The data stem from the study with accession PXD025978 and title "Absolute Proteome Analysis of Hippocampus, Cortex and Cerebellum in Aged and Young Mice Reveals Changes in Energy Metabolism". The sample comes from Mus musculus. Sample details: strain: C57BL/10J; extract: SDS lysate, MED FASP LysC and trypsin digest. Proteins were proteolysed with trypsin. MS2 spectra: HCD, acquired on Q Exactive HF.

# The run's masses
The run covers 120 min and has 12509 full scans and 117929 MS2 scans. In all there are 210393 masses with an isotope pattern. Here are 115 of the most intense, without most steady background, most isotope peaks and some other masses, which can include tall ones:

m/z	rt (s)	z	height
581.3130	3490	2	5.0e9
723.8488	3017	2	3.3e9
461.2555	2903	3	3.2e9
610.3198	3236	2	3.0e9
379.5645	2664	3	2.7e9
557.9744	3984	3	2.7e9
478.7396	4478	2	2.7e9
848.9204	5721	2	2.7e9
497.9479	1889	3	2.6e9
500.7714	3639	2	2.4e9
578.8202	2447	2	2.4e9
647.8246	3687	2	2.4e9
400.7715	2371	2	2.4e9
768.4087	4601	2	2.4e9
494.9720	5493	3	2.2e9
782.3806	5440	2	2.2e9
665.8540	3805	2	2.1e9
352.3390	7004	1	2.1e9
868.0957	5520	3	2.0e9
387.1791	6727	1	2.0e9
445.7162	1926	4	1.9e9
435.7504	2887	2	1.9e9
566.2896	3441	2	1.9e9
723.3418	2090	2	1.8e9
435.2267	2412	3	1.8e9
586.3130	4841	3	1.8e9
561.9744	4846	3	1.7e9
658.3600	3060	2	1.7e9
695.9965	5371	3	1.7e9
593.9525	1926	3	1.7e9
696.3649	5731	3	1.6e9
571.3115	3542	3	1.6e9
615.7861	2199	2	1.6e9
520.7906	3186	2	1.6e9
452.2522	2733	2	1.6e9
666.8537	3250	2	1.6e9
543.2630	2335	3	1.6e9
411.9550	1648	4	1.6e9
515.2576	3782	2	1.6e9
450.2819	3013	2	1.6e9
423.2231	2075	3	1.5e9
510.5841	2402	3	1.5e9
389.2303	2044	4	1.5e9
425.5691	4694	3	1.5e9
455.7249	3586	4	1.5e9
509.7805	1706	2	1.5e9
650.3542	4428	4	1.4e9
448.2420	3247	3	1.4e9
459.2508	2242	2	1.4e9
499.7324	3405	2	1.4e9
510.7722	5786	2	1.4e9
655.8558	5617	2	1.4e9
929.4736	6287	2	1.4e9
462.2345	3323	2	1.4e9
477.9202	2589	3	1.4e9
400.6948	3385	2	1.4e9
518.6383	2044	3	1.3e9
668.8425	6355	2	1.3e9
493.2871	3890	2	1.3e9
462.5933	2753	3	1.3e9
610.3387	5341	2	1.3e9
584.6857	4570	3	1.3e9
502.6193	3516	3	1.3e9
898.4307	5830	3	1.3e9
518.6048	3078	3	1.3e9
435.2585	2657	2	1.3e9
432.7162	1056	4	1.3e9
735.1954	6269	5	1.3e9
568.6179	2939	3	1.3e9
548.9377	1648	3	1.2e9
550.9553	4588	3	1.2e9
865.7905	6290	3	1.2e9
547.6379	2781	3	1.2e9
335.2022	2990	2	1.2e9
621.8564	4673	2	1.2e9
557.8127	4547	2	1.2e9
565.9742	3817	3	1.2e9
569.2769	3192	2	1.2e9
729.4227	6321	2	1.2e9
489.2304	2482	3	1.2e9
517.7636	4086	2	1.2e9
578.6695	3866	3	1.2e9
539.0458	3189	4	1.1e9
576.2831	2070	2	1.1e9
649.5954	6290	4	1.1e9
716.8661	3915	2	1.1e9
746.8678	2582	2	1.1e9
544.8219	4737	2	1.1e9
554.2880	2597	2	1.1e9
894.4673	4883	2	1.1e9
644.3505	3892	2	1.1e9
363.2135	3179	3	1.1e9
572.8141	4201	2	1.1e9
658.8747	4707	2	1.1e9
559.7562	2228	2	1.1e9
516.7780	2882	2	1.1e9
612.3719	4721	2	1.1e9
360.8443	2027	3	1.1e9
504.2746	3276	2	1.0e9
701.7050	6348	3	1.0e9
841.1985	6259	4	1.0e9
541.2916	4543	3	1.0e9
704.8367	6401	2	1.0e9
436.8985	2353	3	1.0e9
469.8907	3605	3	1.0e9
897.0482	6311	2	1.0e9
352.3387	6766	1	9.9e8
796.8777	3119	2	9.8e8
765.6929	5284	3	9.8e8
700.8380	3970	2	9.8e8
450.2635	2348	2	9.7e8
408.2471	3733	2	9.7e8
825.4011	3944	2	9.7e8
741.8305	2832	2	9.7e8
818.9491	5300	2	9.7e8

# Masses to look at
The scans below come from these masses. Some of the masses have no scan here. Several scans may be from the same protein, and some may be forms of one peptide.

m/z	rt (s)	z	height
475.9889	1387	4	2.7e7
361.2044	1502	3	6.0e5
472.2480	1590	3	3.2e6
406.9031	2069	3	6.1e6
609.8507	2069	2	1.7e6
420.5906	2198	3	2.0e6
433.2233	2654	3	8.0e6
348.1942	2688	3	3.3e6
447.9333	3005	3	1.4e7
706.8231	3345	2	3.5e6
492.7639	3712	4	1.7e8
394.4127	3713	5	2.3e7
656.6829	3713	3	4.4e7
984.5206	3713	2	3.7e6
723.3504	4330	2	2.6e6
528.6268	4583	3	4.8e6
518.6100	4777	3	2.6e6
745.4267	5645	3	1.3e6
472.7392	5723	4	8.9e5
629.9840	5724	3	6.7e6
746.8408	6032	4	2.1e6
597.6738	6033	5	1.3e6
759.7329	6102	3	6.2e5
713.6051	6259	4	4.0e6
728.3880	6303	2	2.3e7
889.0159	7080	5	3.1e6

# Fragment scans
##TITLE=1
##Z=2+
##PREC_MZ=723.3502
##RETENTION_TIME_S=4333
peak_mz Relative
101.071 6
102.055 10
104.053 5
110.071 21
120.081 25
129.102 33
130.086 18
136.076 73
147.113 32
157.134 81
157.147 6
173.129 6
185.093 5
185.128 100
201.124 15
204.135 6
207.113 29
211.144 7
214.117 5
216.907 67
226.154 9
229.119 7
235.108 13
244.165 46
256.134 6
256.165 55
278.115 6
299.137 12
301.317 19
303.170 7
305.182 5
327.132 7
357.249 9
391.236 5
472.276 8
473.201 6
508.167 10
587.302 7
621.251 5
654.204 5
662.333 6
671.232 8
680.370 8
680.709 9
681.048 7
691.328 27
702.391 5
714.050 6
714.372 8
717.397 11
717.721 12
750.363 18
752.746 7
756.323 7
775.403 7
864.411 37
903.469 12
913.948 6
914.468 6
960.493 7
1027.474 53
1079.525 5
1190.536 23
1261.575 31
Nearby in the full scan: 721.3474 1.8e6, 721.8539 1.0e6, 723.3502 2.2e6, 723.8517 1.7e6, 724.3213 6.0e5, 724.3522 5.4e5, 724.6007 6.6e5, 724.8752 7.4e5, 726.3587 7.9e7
Candidate peptides:
  ALAYYNYDDLPK | 0.99
Protein: Acyl-coenzyme A thioesterase 1 (Acot1, O55137) (or a close relative)
Peak annotations: 185.128 b2, 157.134 a2, 136.076 imm(Y), 256.165 b3, 1027.474 y8, 244.165 y2, 864.411 y7, 129.102 y1-18, 147.113 y1, 1261.575 y10, 207.113 int AY-28, 1190.536 y9, 130.086 y1-17, 750.363 y6, 201.124 int DL-28, 235.108 int AY, 299.137 int YY-28, 508.167 int NYDD, 226.154 y2-18, 357.249 y3, 472.276 y4, 327.132 int YY, 587.302 y5, 211.144 int LP, 229.119 int DL, 278.115 int YN

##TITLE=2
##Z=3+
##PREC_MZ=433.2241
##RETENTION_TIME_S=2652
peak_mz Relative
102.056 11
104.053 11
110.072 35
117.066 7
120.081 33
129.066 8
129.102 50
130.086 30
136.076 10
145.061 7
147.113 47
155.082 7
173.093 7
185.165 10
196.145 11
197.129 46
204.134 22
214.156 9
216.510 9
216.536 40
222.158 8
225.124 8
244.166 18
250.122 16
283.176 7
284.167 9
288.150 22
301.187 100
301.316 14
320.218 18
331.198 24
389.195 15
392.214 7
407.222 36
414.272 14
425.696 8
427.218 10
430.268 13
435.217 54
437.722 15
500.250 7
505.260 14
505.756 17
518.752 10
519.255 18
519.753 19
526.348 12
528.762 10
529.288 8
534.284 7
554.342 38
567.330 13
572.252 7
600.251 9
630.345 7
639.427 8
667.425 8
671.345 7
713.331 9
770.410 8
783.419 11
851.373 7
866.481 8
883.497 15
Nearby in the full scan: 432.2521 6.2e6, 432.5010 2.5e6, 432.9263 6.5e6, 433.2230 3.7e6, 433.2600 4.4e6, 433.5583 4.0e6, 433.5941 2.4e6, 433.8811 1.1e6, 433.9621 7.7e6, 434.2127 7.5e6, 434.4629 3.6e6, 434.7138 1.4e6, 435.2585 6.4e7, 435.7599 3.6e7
Candidate peptides:
  QLGSECLHVSPK | 0.99
Protein: Acyl-coenzyme A thioesterase 1 (Acot1, O55137)
Peak annotations: 129.102 y1-18, 147.113 y1, 110.072 imm(H), 130.086 y1-17, 331.198 y3, 519.753 y10-18^2+, 244.166 y2, 567.330 y5, 430.268 y4, 102.056 imm(E), 783.419 y7, 528.762 y10^2+, 427.218 parent-18^3+, 518.752 b10-18^2+, 214.156 a2, 600.251 b6-18, 713.331 b7-18, 284.167 y5^2+, 425.696 b8-18^2+, 225.124 b2-17, 392.214 y7^2+, 500.250 y9^2+, 851.373 b8-17
Another precursor seems to contribute: LVRGQLTDIPGK, charge 3, m/z 432.93; its peaks: 204.134 y2, 301.187 y3, 414.272 y4, 554.342 b5, 630.345 y6, 667.425 b6, 883.497 b8

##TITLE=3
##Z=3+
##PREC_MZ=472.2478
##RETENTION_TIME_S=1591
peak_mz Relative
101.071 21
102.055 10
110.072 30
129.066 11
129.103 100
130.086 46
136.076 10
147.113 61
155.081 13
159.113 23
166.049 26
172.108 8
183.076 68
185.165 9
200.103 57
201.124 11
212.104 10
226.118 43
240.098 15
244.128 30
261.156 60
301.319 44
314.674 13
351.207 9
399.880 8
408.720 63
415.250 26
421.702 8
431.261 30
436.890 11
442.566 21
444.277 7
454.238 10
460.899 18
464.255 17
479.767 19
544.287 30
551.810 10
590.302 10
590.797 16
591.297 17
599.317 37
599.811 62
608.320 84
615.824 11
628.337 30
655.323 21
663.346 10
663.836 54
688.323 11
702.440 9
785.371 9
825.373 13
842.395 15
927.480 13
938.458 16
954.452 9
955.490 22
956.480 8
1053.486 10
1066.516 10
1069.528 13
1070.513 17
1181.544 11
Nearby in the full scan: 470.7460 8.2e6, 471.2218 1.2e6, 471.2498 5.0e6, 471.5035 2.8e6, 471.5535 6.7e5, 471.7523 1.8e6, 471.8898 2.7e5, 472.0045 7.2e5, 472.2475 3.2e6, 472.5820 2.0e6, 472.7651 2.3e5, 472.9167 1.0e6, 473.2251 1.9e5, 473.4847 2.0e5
Candidate peptides:
  AQQEERLEGINK | 0.99
Protein: Allograft inflammatory factor 1 (Aif1, O70200)
Peak annotations: 129.103 y1-18, 608.320 y10^2+, 183.076 b2-17, 599.811 y10-17^2+, 147.113 y1, 261.156 y2, 200.103 b2, 663.836 y11-17^2+, 130.086 y1-17, 599.317 y10-18^2+, 244.128 y2-17, 544.287 y9^2+, 431.261 y4, 415.250 y7^2+, 101.071 imm(Q), 479.767 y8^2+, 102.055 imm(E), 663.346 y11-18^2+, 172.108 a2

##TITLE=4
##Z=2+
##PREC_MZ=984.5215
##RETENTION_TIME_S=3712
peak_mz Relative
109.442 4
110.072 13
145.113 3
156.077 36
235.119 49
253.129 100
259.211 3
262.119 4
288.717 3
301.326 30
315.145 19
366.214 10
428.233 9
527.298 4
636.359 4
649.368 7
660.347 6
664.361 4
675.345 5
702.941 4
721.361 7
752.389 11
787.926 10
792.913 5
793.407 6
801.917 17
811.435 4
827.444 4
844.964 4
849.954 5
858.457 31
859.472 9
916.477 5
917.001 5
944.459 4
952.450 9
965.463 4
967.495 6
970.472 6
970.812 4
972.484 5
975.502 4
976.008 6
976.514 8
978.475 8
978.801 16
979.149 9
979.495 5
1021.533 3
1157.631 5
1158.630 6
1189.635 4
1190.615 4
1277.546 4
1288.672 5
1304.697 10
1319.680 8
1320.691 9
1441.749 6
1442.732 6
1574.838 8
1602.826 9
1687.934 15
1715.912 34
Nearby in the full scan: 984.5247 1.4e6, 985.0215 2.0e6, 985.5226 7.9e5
Candidate peptides:
  WQIVHFHRSGAPSVLPH | 0.99
Protein: Calcium/calmodulin-dependent protein kinase type II subunit alpha (Camk2a, P11798)
Peak annotations: 253.129 y2, 235.119 y2-18, 156.077 y1, 1715.912 b15, 858.457 b15^2+, 315.145 b2, 801.917 b14^2+, 110.072 imm(H), 752.389 b13^2+, 366.214 y3, 1304.697 y12, 428.233 b3, 1320.691 b11 M+1, 1602.826 b14, 1319.680 b11, 976.514 parent-17^2+ M+1, 1574.838 a14, 649.368 y6, 1441.749 y13, 976.008 parent-17^2+, 793.407 b6-18, 660.347 b11^2+, 1158.630 y11 M+1, 849.954 b15-17^2+, 792.913 b14-18^2+, 1157.631 y11, 664.361 b5, 636.359 a5, 827.444 y15^2+, 811.435 b6, 527.298 b4, 975.502 parent-18^2+

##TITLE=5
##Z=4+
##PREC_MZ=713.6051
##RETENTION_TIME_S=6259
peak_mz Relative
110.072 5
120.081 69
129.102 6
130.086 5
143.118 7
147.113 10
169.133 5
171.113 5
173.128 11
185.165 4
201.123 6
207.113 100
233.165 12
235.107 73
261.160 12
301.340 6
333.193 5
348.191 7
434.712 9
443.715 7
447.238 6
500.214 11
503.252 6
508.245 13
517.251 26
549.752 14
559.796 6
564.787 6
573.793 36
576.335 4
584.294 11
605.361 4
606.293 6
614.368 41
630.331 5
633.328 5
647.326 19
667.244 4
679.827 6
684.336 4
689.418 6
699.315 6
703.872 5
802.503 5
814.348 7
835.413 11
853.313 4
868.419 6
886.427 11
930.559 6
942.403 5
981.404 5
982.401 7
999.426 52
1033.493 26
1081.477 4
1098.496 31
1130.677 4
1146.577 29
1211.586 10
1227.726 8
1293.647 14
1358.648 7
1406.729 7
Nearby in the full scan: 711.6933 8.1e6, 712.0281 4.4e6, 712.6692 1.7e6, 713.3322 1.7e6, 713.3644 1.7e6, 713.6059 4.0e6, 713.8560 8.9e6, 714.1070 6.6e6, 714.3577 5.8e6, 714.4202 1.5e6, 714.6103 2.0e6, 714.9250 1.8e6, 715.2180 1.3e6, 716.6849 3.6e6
Candidate peptides:
  SFIPVERSDTTFLFLVGQDDHNWK | 0.99
Protein: Acyl-coenzyme A thioesterase 1 (Acot1, O55137) (or a close relative)
Peak annotations: 207.113 a2, 235.107 b2, 120.081 imm(F), 999.426 y8, 1098.496 y9, 549.752 y9^2+, 261.160 int FI, 233.165 int FI-28, 500.214 y8^2+, 835.413 y21^3+, 584.294 y4, 1211.586 y10, 147.113 y1, 1358.648 y11, 814.348 y6, 348.191 b3, 982.401 y8-17, 447.238 y3, 606.293 y10^2+, 129.102 y1-18, 679.827 y11^2+, 699.315 y5, 942.403 y7, 130.086 y1-17, 110.072 imm(H), 333.193 y2, 684.336 int PVERSD, 1081.477 y9-17

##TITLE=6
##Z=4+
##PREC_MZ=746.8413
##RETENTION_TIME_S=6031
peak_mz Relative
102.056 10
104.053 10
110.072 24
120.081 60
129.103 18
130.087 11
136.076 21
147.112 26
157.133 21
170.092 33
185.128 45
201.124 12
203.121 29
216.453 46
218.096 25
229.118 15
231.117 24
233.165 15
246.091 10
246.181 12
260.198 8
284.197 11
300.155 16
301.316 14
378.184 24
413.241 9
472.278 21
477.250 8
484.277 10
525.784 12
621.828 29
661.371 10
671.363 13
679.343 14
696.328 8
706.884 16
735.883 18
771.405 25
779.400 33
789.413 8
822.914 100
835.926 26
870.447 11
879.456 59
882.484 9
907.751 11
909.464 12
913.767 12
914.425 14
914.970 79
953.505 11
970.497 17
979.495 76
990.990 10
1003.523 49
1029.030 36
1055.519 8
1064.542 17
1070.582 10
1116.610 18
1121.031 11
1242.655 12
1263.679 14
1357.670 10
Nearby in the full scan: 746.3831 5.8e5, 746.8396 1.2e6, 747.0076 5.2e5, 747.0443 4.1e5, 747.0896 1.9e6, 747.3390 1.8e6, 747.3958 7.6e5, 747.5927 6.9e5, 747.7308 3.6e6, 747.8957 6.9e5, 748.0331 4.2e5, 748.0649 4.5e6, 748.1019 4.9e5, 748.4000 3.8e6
Candidate peptides:
  NMETMHMEYFEEAVNYLRSHPEVK | 0.99
Protein: Acyl-coenzyme A thioesterase 1 (Acot1, O55137)
Peak annotations: 120.081 imm(F), 621.828 y10^2+, 147.112 y1, 835.926 y14^2+, 218.096 a2, 771.405 y13^2+, 110.072 imm(H), 136.076 imm(Y), 472.278 y4, 129.103 y1-18, 300.155 int EAV, 706.884 y12^2+, 679.343 y6-17, 671.363 y11^2+, 246.181 y2, 1242.655 y10, 909.464 y15^2+, 130.087 y1-17, 1121.031 y18^2+, 990.990 y16^2+, 102.056 imm(E), 104.053 imm(M), 246.091 b2, 1055.519 y17^2+
Another precursor seems to contribute: LAVEALSSLDGDLSGRYYALK, charge 3, m/z 747.73; its peaks: 185.128 b2, 260.198 y2, 284.197 b3, 413.241 b4, 484.277 b5, 1357.670 y12

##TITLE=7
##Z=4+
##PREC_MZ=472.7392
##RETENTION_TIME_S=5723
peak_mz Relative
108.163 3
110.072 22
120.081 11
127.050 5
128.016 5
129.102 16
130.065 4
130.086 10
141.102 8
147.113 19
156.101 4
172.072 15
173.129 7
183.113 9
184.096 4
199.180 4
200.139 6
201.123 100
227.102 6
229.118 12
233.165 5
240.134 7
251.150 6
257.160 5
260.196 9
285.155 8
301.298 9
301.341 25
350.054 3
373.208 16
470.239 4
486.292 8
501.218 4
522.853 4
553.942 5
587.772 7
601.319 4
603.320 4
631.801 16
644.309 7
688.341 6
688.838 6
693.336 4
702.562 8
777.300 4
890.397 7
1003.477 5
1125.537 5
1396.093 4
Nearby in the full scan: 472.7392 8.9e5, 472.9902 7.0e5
Candidate peptides:
  DLGNIIHNLCGHDLPEK | 0.99
Protein: Phosphoinositide 3-kinase regulatory subunit 4 (Pik3r4, Q8VD65)
Peak annotations: 201.123 a2, 110.072 imm(H), 147.113 y1, 373.208 y3, 631.801 y11^2+, 129.102 y1-18, 172.072 int GN, 229.118 b2, 130.086 y1-17, 486.292 y4, 285.155 int LGN, 227.102 int PE, 251.150 int IH, 688.838 y12^2+ M+1, 688.341 y12^2+, 553.942 y15^3+, 1125.537 y10, 601.319 y5

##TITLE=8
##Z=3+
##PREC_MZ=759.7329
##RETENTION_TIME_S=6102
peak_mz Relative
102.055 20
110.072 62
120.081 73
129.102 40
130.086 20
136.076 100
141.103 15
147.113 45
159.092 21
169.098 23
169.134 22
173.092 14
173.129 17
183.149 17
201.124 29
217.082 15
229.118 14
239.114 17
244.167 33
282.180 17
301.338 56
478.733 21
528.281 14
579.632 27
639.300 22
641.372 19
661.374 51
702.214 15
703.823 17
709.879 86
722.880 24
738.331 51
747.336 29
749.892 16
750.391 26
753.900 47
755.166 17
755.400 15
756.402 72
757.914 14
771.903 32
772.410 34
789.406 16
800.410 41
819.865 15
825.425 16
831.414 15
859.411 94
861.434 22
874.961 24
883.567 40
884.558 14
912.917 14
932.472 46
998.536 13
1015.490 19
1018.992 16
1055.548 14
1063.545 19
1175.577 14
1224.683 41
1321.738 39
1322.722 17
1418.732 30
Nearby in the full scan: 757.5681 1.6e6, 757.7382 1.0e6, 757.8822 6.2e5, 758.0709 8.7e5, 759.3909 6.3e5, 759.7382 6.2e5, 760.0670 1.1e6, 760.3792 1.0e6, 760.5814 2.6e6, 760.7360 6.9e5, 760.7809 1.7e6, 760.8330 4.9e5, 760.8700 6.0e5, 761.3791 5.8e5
Candidate peptides:
  RNGSLLDCPPPEDPTIAQLLK | 0.90
Protein: Phosphoinositide 3-kinase regulatory subunit 4 (Pik3r4, Q8VD65)
Peak annotations: 859.411 b8, 756.402 b7, 661.374 y12^2+, 147.113 y1, 1224.683 y11, 129.102 y1-18, 883.567 y8, 1321.738 y12, 478.733 b9^2+, 130.086 y1-17, 102.055 imm(E), 641.372 b6, 831.414 a8, 528.281 b5

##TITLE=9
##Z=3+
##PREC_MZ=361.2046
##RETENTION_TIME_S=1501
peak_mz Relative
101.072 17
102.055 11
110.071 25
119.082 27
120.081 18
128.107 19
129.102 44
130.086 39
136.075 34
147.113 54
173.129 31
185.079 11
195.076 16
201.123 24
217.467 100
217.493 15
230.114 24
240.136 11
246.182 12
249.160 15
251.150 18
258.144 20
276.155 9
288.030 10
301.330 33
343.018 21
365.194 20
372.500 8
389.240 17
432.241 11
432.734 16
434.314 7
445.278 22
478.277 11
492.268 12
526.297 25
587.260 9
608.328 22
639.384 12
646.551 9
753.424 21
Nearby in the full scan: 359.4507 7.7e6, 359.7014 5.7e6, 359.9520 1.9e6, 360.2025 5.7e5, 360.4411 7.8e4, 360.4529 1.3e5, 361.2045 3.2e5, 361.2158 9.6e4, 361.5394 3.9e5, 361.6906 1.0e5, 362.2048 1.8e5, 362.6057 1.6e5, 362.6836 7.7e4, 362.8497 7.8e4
Candidate peptides:
  VTQNIHIEK | 0.99
Protein: Rho guanine nucleotide exchange factor TIAM1 (Tiam1, Q60610)
Peak annotations: 147.113 y1, 129.102 y1-18, 130.086 y1-17, 173.129 a2, 110.071 imm(H), 526.297 y4, 201.123 b2, 753.424 y6, 365.194 int NIH, 258.144 y2-18, 389.240 y3, 101.072 imm(Q), 432.734 y7-17^2+, 639.384 y5, 432.241 y7-18^2+, 478.277 int NIHI, 102.055 imm(E), 276.155 y2

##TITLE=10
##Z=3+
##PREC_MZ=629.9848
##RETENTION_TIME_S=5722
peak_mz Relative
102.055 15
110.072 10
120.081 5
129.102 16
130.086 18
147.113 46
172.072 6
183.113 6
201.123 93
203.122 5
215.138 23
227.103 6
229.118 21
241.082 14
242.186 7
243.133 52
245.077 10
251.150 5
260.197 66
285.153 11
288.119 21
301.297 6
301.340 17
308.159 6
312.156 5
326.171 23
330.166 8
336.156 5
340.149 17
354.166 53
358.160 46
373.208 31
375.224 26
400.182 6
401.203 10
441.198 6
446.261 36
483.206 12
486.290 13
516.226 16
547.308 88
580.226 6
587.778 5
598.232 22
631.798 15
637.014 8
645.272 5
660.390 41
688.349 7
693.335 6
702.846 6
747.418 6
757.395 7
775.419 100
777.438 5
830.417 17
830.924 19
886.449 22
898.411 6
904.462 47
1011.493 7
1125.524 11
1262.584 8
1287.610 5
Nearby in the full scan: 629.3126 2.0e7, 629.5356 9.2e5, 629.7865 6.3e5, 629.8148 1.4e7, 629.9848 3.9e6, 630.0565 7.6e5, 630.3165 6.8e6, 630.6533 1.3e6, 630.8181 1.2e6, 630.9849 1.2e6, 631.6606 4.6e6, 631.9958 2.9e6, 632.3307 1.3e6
The same neutral mass as scan 7, at another charge and at about the same time. The peaks in common include that scan's b2, y1, y3, y4, y10, y11^2+ and y12^2+.
Candidate peptides:
  DLGNIIHNLCGHDLPEK | 0.99
Protein: Phosphoinositide 3-kinase regulatory subunit 4 (Pik3r4, Q8VD65)
Peak annotations: 201.123 a2, 147.113 y1, 373.208 y3, 326.171 int DLP, 229.118 b2, 830.924 y15^2+ M+1, 130.086 y1-17, 830.417 y15^2+, 129.102 y1-18, 102.055 imm(E), 631.798 y11^2+, 486.290 y4, 1125.524 y10, 285.153 int LGN, 110.072 imm(H), 1262.584 y11, 688.349 y12^2+, 1011.493 y9, 441.198 y8-17^2+, 898.411 y8, 400.182 b4, 1287.610 b12

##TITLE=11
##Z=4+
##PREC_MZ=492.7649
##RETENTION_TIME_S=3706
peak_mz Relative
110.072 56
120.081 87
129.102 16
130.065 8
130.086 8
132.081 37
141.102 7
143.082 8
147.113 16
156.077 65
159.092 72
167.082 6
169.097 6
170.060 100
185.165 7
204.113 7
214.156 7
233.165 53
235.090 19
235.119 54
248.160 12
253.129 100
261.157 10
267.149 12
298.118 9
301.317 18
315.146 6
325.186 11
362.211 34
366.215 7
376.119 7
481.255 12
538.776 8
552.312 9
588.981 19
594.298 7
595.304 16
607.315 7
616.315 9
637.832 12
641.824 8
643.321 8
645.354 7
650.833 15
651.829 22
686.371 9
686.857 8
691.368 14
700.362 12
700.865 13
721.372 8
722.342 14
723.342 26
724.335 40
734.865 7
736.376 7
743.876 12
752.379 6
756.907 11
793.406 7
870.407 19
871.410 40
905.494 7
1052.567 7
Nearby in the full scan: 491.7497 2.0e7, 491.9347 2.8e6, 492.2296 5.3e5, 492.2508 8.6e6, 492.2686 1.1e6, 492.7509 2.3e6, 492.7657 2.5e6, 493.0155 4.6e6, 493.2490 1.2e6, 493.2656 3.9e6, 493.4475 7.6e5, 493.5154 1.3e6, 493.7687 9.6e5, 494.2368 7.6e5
Same neutral mass as scan 4, at another charge and at about the same time. The peaks in common include that scan's b2, b13^2+, y1, y2 and y3.
Candidate peptides:
  WQIVHFHRSGAPSVLPH | 0.99
Protein: Calcium/calmodulin-dependent protein kinase type II subunit alpha (Camk2a, P11798)
Peak annotations: 253.129 y2, 120.081 imm(F), 159.092 imm(W), 156.077 y1, 110.072 imm(H), 235.119 y2-18, 651.829 b11-17^2+, 700.865 b12-17^2+ M+1, 700.362 b12-17^2+, 743.876 b13-17^2+, 481.255 y13^3+, 325.186 y6^2+, 298.118 b2-17, 616.315 b10-17^2+, 552.312 y5, 721.372 y13^2+, 793.406 b6-18, 366.215 y3, 315.146 b2, 752.379 b13^2+

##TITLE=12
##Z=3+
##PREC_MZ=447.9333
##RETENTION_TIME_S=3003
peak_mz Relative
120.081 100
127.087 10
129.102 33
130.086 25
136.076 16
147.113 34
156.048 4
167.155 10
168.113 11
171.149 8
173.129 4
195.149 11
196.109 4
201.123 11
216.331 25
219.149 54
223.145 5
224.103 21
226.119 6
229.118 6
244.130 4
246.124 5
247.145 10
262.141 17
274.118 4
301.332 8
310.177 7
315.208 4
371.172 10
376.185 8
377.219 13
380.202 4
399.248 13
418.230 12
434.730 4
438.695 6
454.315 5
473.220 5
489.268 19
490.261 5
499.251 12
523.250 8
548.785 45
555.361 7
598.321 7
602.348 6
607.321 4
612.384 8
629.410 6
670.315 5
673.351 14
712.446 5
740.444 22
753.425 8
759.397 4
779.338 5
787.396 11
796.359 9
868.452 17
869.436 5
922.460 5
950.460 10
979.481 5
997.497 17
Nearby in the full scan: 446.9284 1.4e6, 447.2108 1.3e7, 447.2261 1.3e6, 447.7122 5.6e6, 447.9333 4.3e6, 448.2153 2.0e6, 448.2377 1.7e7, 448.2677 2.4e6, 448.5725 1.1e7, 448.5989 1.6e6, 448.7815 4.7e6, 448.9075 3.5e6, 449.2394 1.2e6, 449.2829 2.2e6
Candidate peptides:
  IRIATGQIAGVDK | 0.99
Protein: Echinoderm microtubule-associated protein-like 4 (Eml4, Q3UMY5)
Peak annotations: 219.149 b4-17^2+, 147.113 y1, 129.102 y1-18, 130.086 y1-17, 740.444 b7, 489.268 y5, 262.141 y2, 418.230 y4, 127.087 b2-17^2+, 612.384 b6, 555.361 b5, 602.348 y6, 712.446 a7, 454.315 b4, 244.130 y2-18

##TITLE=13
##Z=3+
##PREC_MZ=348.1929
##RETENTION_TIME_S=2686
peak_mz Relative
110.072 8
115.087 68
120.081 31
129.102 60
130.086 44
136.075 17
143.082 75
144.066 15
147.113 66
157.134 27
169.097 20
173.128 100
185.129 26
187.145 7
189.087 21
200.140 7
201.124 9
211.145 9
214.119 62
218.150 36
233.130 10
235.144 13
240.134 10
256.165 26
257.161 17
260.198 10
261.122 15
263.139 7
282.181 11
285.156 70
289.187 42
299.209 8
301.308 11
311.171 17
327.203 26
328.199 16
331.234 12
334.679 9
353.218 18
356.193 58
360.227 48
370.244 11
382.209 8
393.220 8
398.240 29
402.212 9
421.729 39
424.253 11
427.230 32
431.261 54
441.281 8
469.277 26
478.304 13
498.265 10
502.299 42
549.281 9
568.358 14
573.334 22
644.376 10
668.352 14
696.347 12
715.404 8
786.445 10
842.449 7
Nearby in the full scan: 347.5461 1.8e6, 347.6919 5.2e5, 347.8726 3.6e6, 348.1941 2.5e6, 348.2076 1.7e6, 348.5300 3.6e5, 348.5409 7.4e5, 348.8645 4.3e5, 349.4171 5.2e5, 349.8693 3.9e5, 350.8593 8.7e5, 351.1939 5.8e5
Candidate peptides:
  SLGSTRFFK | 0.90
Protein: Phosphoinositide 3-kinase regulatory subunit 4 (Pik3r4, Q8VD65)
Peak annotations: 173.128 a2, 147.113 y1, 129.102 y1-18, 130.086 y1-17, 421.729 y7^2+, 120.081 imm(F), 240.134 b3-18, 201.124 b2, 402.212 int GSTR, 393.220 y6^2+, 842.449 y7
Another precursor seems to contribute: AAIAAAAAAAAAK, charge 3, m/z 347.87; its peaks: 143.082 b2, 218.150 y2, 256.165 b3, 289.187 y3, 327.203 b4, 360.227 y4, 398.240 b5, 431.261 y5, 469.277 b6, 502.299 y6, 573.334 y7, 644.376 y8, 786.445 y10

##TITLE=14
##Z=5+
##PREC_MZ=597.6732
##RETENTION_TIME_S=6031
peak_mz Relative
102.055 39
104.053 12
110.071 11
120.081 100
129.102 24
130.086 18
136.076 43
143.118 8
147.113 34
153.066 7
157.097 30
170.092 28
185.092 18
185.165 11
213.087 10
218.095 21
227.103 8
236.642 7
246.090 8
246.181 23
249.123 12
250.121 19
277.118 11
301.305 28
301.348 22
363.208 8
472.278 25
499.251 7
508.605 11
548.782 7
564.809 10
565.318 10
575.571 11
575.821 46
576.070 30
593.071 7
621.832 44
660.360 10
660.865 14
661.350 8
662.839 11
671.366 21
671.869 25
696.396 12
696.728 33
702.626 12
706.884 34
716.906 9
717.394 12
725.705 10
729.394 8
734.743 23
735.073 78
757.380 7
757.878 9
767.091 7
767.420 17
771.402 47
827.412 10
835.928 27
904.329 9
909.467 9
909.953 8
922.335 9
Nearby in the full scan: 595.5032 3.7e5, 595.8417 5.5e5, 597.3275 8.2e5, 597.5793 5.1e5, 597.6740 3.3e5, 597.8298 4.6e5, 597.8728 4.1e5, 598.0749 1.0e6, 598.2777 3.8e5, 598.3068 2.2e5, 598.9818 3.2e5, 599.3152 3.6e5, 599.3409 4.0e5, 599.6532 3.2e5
The same neutral mass as scan 6, at another charge and at about the same time. The peaks in common include that scan's y2, y4, y10^2+, y11^2+, y12^2+, y13^2+, y14^2+ and y15^2+.
Candidate peptides:
  NMETMHMEYFEEAVNYLRSHPEVK | 0.90
Protein: Acyl-coenzyme A thioesterase 1 (Acot1, O55137)
Peak annotations: 120.081 imm(F), 771.402 y13^2+, 621.832 y10^2+, 136.076 imm(Y), 102.055 imm(E), 706.884 y12^2+, 147.113 y1, 835.928 y14^2+, 671.869 y11^2+ M+1, 472.278 y4, 129.102 y1-18, 246.181 y2, 218.095 a2, 671.366 y11^2+, 130.086 y1-17, 104.053 imm(M), 249.123 int FE-28, 110.071 imm(H), 277.118 int FE, 564.809 y9^2+, 827.412 y14-17^2+, 909.467 y15^2+, 227.103 int PE, 246.090 b2, 236.642 y4^2+

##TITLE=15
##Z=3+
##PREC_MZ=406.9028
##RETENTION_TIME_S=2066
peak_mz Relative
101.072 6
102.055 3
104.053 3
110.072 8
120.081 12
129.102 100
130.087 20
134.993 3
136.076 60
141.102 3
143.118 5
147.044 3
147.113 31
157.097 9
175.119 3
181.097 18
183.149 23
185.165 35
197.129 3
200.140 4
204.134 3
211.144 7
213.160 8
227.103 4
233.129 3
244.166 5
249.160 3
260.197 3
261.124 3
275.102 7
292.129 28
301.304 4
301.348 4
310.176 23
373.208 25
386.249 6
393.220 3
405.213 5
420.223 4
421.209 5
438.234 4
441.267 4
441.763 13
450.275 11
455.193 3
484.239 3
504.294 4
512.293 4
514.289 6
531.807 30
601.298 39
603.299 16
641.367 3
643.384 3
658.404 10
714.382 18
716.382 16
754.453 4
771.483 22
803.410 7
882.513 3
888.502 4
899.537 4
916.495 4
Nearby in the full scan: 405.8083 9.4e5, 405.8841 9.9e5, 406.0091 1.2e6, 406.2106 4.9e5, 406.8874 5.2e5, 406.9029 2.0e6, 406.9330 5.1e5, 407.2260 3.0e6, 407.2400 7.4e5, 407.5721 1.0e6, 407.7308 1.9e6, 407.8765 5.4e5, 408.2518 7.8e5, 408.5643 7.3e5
Candidate peptides:
  GVYQINRQIK | 0.99
Protein: Echinoderm microtubule-associated protein-like 4 (Eml4, Q3UMY5)
Peak annotations: 129.102 a2, 136.076 imm(Y), 147.113 y1, 531.807 y8^2+, 292.129 int YQ, 771.483 y6, 130.087 y1-17, 441.763 y7-17^2+, 450.275 y7^2+, 658.404 y5, 157.097 b2, 101.072 imm(Q), 386.249 y6^2+, 405.213 int YQI, 754.453 y6-17, 899.537 y7, 512.293 int QINR, 882.513 y7-17, 641.367 y5-17, 260.197 y2

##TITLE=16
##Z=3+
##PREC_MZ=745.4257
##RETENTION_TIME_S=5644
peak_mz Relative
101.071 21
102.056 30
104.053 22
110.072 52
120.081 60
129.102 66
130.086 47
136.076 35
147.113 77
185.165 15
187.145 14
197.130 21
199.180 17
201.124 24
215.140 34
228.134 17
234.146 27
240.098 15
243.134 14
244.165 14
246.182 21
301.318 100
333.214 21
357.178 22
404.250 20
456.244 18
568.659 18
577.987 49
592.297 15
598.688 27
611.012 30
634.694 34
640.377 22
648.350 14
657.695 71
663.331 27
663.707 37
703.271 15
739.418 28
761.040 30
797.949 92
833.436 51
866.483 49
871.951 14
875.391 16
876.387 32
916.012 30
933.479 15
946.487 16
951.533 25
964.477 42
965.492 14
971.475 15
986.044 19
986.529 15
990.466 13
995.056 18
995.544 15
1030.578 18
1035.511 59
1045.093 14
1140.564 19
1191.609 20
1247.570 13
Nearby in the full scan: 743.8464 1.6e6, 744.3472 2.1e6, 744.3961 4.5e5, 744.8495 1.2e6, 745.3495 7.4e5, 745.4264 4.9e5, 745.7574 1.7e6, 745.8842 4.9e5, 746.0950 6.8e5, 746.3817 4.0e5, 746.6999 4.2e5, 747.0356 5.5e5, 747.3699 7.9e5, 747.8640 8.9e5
Candidate peptides:
  AALADVLRRLAISEDHVASVK | 0.90
Protein: Echinoderm microtubule-associated protein-like 4 (Eml4, Q3UMY5)
Peak annotations: 797.949 b15^2+, 147.113 y1, 129.102 y1-18, 110.072 imm(H), 866.483 b16^2+, 130.086 y1-17, 916.012 b17^2+, 102.056 imm(E), 739.418 parent-18^3+, 951.533 b18^2+, 640.377 y6, 333.214 y3, 246.182 y2, 404.250 y4, 986.044 b19-18^2+, 995.056 b19^2+, 986.529 b19-17^2+, 971.475 y9
Another precursor seems to contribute: ADIGVAMGIAGSDVSK, charge 2, m/z 745.88; its peaks: 234.146 y2, 357.178 b4, 456.244 b5, 592.297 y6, 663.331 y7, 833.436 y9, 964.477 y10, 1035.511 y11, 1191.609 y13

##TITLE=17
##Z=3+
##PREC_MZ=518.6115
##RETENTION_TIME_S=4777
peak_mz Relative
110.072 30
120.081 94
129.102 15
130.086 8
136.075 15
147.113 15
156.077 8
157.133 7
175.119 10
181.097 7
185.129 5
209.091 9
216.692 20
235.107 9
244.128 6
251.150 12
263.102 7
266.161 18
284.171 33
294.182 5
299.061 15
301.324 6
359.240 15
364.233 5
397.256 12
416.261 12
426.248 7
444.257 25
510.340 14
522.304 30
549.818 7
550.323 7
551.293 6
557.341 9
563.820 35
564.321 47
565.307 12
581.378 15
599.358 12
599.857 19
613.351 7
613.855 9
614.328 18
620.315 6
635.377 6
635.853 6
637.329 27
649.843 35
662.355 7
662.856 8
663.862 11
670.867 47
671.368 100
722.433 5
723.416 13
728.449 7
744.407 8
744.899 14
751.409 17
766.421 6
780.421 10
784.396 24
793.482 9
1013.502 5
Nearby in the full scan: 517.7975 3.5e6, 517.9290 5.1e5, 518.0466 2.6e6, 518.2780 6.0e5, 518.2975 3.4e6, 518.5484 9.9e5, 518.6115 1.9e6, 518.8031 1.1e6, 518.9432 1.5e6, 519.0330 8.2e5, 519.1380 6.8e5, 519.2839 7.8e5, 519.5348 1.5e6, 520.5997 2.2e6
Candidate peptides:
  EPVSRSIFDYALR at M+1 | 0.99
Protein: Phosphoinositide 3-kinase regulatory subunit 4 (Pik3r4, Q8VD65)
Peak annotations: 120.081 imm(F), 522.304 y4, 637.329 y5, 444.257 int SRSI, 784.396 y6, 614.328 y10^2+, 751.409 b7-18, 359.240 y3, 136.075 imm(Y), 663.862 y11^2+, 175.119 y1, 209.091 b2-18, 551.293 b5-18, 1013.502 b9-18

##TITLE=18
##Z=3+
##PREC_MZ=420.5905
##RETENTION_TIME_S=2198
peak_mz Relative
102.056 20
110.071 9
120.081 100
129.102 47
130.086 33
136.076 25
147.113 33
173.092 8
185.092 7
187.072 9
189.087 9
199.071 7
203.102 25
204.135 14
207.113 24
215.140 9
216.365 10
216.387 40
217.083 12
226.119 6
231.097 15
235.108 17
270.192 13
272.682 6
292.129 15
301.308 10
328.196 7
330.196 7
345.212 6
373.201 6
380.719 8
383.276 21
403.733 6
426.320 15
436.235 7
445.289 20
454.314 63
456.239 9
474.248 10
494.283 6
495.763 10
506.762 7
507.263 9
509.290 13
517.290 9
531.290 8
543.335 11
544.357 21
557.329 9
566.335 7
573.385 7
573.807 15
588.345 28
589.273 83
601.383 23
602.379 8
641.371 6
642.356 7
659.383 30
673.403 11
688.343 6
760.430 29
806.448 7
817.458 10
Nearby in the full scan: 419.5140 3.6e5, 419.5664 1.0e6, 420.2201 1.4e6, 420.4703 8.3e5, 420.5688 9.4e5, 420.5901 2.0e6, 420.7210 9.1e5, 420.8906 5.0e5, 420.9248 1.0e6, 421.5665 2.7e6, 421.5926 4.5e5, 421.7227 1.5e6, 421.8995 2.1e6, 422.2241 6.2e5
Candidate peptides:
  RLLAFASRPTK | 0.99
Protein: Rho guanine nucleotide exchange factor TIAM1 (Tiam1, Q60610)
Peak annotations: 120.081 imm(F), 454.314 b4, 129.102 y1-18, 147.113 y1, 130.086 y1-17, 659.383 y6, 588.345 y5, 601.383 b5, 383.276 b3, 426.320 a4, 270.192 b2, 557.329 b10^2+, 328.196 b6-17^2+, 806.448 y7, 330.196 y6^2+, 573.385 a5, 642.356 y6-17, 403.733 y7^2+, 641.371 y6-18, 345.212 y3

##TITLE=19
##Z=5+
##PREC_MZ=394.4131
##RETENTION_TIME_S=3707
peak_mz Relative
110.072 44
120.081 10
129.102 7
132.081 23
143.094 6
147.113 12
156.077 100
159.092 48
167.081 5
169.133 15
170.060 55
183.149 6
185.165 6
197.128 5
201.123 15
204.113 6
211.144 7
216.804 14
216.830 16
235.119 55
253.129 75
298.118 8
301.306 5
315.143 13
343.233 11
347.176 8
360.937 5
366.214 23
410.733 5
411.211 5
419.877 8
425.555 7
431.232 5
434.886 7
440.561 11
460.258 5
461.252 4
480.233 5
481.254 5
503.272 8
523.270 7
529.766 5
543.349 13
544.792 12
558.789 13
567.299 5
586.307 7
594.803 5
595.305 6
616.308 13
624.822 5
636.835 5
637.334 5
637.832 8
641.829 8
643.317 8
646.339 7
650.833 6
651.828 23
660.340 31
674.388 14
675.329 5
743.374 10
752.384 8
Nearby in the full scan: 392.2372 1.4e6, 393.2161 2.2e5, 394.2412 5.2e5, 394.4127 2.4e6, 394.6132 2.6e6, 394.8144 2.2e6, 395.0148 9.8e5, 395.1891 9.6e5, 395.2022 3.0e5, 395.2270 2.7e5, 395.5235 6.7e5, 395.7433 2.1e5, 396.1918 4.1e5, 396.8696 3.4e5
Same neutral mass as scan 4, at another charge and at about the same time. The peaks in common include that scan's b2, b11^2+, b13^2+, y1, y2 and y3.
Candidate peptides:
  WQIVHFHRSGAPSVLPH | 0.99
Protein: Calcium/calmodulin-dependent protein kinase type II subunit alpha (Camk2a, P11798)
Peak annotations: 156.077 y1, 253.129 y2, 235.119 y2-18, 159.092 imm(W), 110.072 imm(H), 660.340 b11^2+, 651.828 b11-17^2+, 366.214 y3, 315.143 b2, 616.308 b10-17^2+, 440.561 b11^3+, 743.374 b13-18^2+, 120.081 imm(F), 298.118 b2-17, 752.384 b13^2+, 211.144 int LP, 646.339 b5-18, 183.149 int LP-28, 624.822 b10^2+, 481.254 y13^3+

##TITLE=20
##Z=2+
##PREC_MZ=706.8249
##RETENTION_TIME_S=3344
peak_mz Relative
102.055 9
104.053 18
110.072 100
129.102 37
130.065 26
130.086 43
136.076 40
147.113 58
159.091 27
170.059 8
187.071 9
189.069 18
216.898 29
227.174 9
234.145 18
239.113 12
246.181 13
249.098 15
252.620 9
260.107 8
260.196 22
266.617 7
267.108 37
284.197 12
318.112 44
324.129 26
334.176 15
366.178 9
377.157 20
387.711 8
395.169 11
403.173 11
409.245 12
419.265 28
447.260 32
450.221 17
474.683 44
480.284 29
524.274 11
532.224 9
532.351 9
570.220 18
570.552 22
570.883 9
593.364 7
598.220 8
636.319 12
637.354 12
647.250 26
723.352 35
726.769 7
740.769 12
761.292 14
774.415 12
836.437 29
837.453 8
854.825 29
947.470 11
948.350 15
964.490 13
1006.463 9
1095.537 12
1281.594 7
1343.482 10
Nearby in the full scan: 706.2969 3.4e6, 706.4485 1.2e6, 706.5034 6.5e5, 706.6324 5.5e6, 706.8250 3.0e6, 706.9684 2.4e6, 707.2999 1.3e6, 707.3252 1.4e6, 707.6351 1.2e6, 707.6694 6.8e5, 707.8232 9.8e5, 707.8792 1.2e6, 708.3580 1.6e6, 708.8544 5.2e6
Candidate peptides:
  MGEMQLSSVTDSK | 0.99
Protein: Rho guanine nucleotide exchange factor TIAM1 (Tiam1, Q60610)
Peak annotations: 147.113 y1, 318.112 b3, 130.086 y1-17, 129.102 y1-18, 723.352 y7, 836.437 y8, 189.069 b2, 234.145 y2, 104.053 imm(M), 450.221 y4, 964.490 y9, 1095.537 y10, 636.319 y6, 947.470 y9-17, 102.055 imm(E), 1281.594 y12

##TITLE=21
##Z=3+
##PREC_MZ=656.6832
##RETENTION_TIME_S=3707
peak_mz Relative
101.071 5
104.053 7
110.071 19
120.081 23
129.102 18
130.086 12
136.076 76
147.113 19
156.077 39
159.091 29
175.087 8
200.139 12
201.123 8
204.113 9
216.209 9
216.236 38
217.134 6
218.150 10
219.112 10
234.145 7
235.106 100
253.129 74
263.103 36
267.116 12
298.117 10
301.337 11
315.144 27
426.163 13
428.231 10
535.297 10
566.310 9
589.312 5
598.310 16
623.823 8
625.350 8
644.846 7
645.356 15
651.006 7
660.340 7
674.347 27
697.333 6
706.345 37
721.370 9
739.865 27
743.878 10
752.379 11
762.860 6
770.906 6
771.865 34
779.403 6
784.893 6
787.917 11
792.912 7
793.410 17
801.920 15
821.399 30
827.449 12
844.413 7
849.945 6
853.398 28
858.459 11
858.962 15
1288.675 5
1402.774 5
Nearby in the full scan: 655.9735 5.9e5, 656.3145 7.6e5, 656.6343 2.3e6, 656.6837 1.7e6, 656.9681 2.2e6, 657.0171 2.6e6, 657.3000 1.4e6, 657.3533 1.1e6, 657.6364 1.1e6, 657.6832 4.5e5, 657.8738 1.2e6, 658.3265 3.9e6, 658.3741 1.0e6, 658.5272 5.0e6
The same neutral mass as scan 4, in a different charge state and at about the same time. The peaks in common include that scan's b3, b11^2+, b13^2+, b14^2+, b15^2+, y1, y2 and y15^2+.
Candidate peptides:
  WQIVHFHRSGAPSVLPH | 0.99
Protein: Calcium/calmodulin-dependent protein kinase type II subunit alpha (Camk2a, P11798)
Peak annotations: 253.129 y2, 156.077 y1, 159.091 imm(W), 315.144 b2, 120.081 imm(F), 110.071 imm(H), 793.410 b6-18, 801.920 b14^2+, 858.962 b15^2+ M+1, 827.449 y15^2+, 858.459 b15^2+, 752.379 b13^2+, 298.117 b2-17, 743.878 b13-17^2+, 428.231 b3, 721.370 y13^2+, 792.912 b14-18^2+, 651.006 parent-17^3+, 660.340 b11^2+, 849.945 b15-17^2+, 770.906 y14^2+, 101.071 imm(Q)

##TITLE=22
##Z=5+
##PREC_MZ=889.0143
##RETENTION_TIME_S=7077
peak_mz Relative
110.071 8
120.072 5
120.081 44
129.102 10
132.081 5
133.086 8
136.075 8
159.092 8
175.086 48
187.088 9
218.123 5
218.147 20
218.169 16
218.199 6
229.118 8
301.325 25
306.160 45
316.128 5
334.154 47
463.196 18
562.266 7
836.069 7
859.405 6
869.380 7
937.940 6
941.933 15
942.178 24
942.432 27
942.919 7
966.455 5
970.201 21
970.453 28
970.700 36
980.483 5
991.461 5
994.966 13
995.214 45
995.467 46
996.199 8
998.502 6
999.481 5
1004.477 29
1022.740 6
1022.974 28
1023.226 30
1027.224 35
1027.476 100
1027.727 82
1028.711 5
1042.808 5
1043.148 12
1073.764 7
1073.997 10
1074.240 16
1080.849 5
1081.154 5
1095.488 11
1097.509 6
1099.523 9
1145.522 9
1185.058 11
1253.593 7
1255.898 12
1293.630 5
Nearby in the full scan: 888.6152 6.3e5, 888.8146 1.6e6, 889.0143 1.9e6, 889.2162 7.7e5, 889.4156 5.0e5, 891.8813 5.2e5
Candidate peptides: unassigned

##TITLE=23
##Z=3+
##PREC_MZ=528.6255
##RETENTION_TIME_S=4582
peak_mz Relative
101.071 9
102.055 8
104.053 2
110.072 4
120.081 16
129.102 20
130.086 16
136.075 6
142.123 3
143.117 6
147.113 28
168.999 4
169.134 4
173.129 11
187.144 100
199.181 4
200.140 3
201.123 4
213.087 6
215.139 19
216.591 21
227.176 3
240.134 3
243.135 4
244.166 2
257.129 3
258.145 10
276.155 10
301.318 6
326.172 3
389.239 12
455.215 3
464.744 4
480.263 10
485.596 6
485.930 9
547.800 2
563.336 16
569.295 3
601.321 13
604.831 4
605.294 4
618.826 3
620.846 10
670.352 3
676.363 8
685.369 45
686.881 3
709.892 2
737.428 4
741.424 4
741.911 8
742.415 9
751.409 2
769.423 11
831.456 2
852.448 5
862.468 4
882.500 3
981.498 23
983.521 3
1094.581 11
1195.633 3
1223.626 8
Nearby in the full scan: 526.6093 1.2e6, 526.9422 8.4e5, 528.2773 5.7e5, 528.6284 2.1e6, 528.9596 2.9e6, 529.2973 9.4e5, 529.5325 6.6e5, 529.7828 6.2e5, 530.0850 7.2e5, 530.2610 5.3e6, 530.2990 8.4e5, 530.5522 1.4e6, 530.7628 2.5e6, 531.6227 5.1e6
Candidate peptides:
  TLEDGVRLVPDLEK | 0.99
Protein: Rho guanine nucleotide exchange factor TIAM1 (Tiam1, Q60610)
Peak annotations: 187.144 a2, 685.369 y12^2+, 147.113 y1, 129.102 y1-18, 215.139 b2, 130.086 y1-17, 563.336 y10^2+, 601.321 y5, 389.239 y3, 620.846 y11^2+, 276.155 y2, 258.145 y2-18, 742.415 y13^2+ M+1, 102.055 imm(E), 741.911 y13^2+, 676.363 y12-18^2+, 213.087 int PD, 243.135 int LE, 1195.633 b11, 455.215 int PDLE, 326.172 b3-18

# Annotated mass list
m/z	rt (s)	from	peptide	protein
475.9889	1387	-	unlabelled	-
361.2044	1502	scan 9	VTQNIHIEK	Tiam1
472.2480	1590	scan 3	AQQEERLEGINK	Aif1
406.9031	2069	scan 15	GVYQINRQIK	Eml4
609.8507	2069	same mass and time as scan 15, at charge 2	GVYQINRQIK	Eml4
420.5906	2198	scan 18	RLLAFASRPTK	Tiam1
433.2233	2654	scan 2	QLGSECLHVSPK	Acot1
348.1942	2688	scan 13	SLGSTRFFK	Pik3r4
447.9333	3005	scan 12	IRIATGQIAGVDK	Eml4
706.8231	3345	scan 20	MGEMQLSSVTDSK	Tiam1
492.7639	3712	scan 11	WQIVHFHRSGAPSVLPH	Camk2a
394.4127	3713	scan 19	WQIVHFHRSGAPSVLPH	Camk2a
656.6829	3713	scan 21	WQIVHFHRSGAPSVLPH	Camk2a
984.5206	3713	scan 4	WQIVHFHRSGAPSVLPH	Camk2a
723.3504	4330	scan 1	ALAYYNYDDLPK	Acot1 (or a close relative)
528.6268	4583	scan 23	TLEDGVRLVPDLEK	Tiam1
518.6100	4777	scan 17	EPVSRSIFDYALR at M+1	Pik3r4
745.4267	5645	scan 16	AALADVLRRLAISEDHVASVK	Eml4
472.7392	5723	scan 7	DLGNIIHNLCGHDLPEK	Pik3r4
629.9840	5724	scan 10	DLGNIIHNLCGHDLPEK	Pik3r4
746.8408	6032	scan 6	NMETMHMEYFEEAVNYLRSHPEVK	Acot1
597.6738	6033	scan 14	NMETMHMEYFEEAVNYLRSHPEVK	Acot1
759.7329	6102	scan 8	RNGSLLDCPPPEDPTIAQLLK	Pik3r4
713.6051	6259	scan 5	SFIPVERSDTTFLFLVGQDDHNWK	Acot1 (or a close relative)
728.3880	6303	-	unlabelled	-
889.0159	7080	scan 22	unlabelled	-

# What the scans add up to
- Scans 1, 2, 5, 6 and 14: 4 peptides of Acyl-coenzyme A thioesterase 1 (Acot1, O55137). These scans cover residues 187-222, 305-328 and 407-418 of its 419 residues. 2 of the peptides could also come from a close relative.
- Scans 7, 8, 10, 13 and 17: 4 peptides of Phosphoinositide 3-kinase regulatory subunit 4 (Pik3r4, Q8VD65). These scans cover residues 31-39, 349-365, 722-734 and 752-772 of its 1358 residues.
- Scans 9, 18, 20 and 23: 4 peptides of Rho guanine nucleotide exchange factor TIAM1 (Tiam1, Q60610). These scans cover residues 583-595, 638-648, 842-850 and 1101-1114 of its 1591 residues.
- Scans 12, 15 and 16: 3 peptides of Echinoderm microtubule-associated protein-like 4 (Eml4, Q3UMY5). These scans cover residues 43-63, 333-345 and 508-517 of its 988 residues.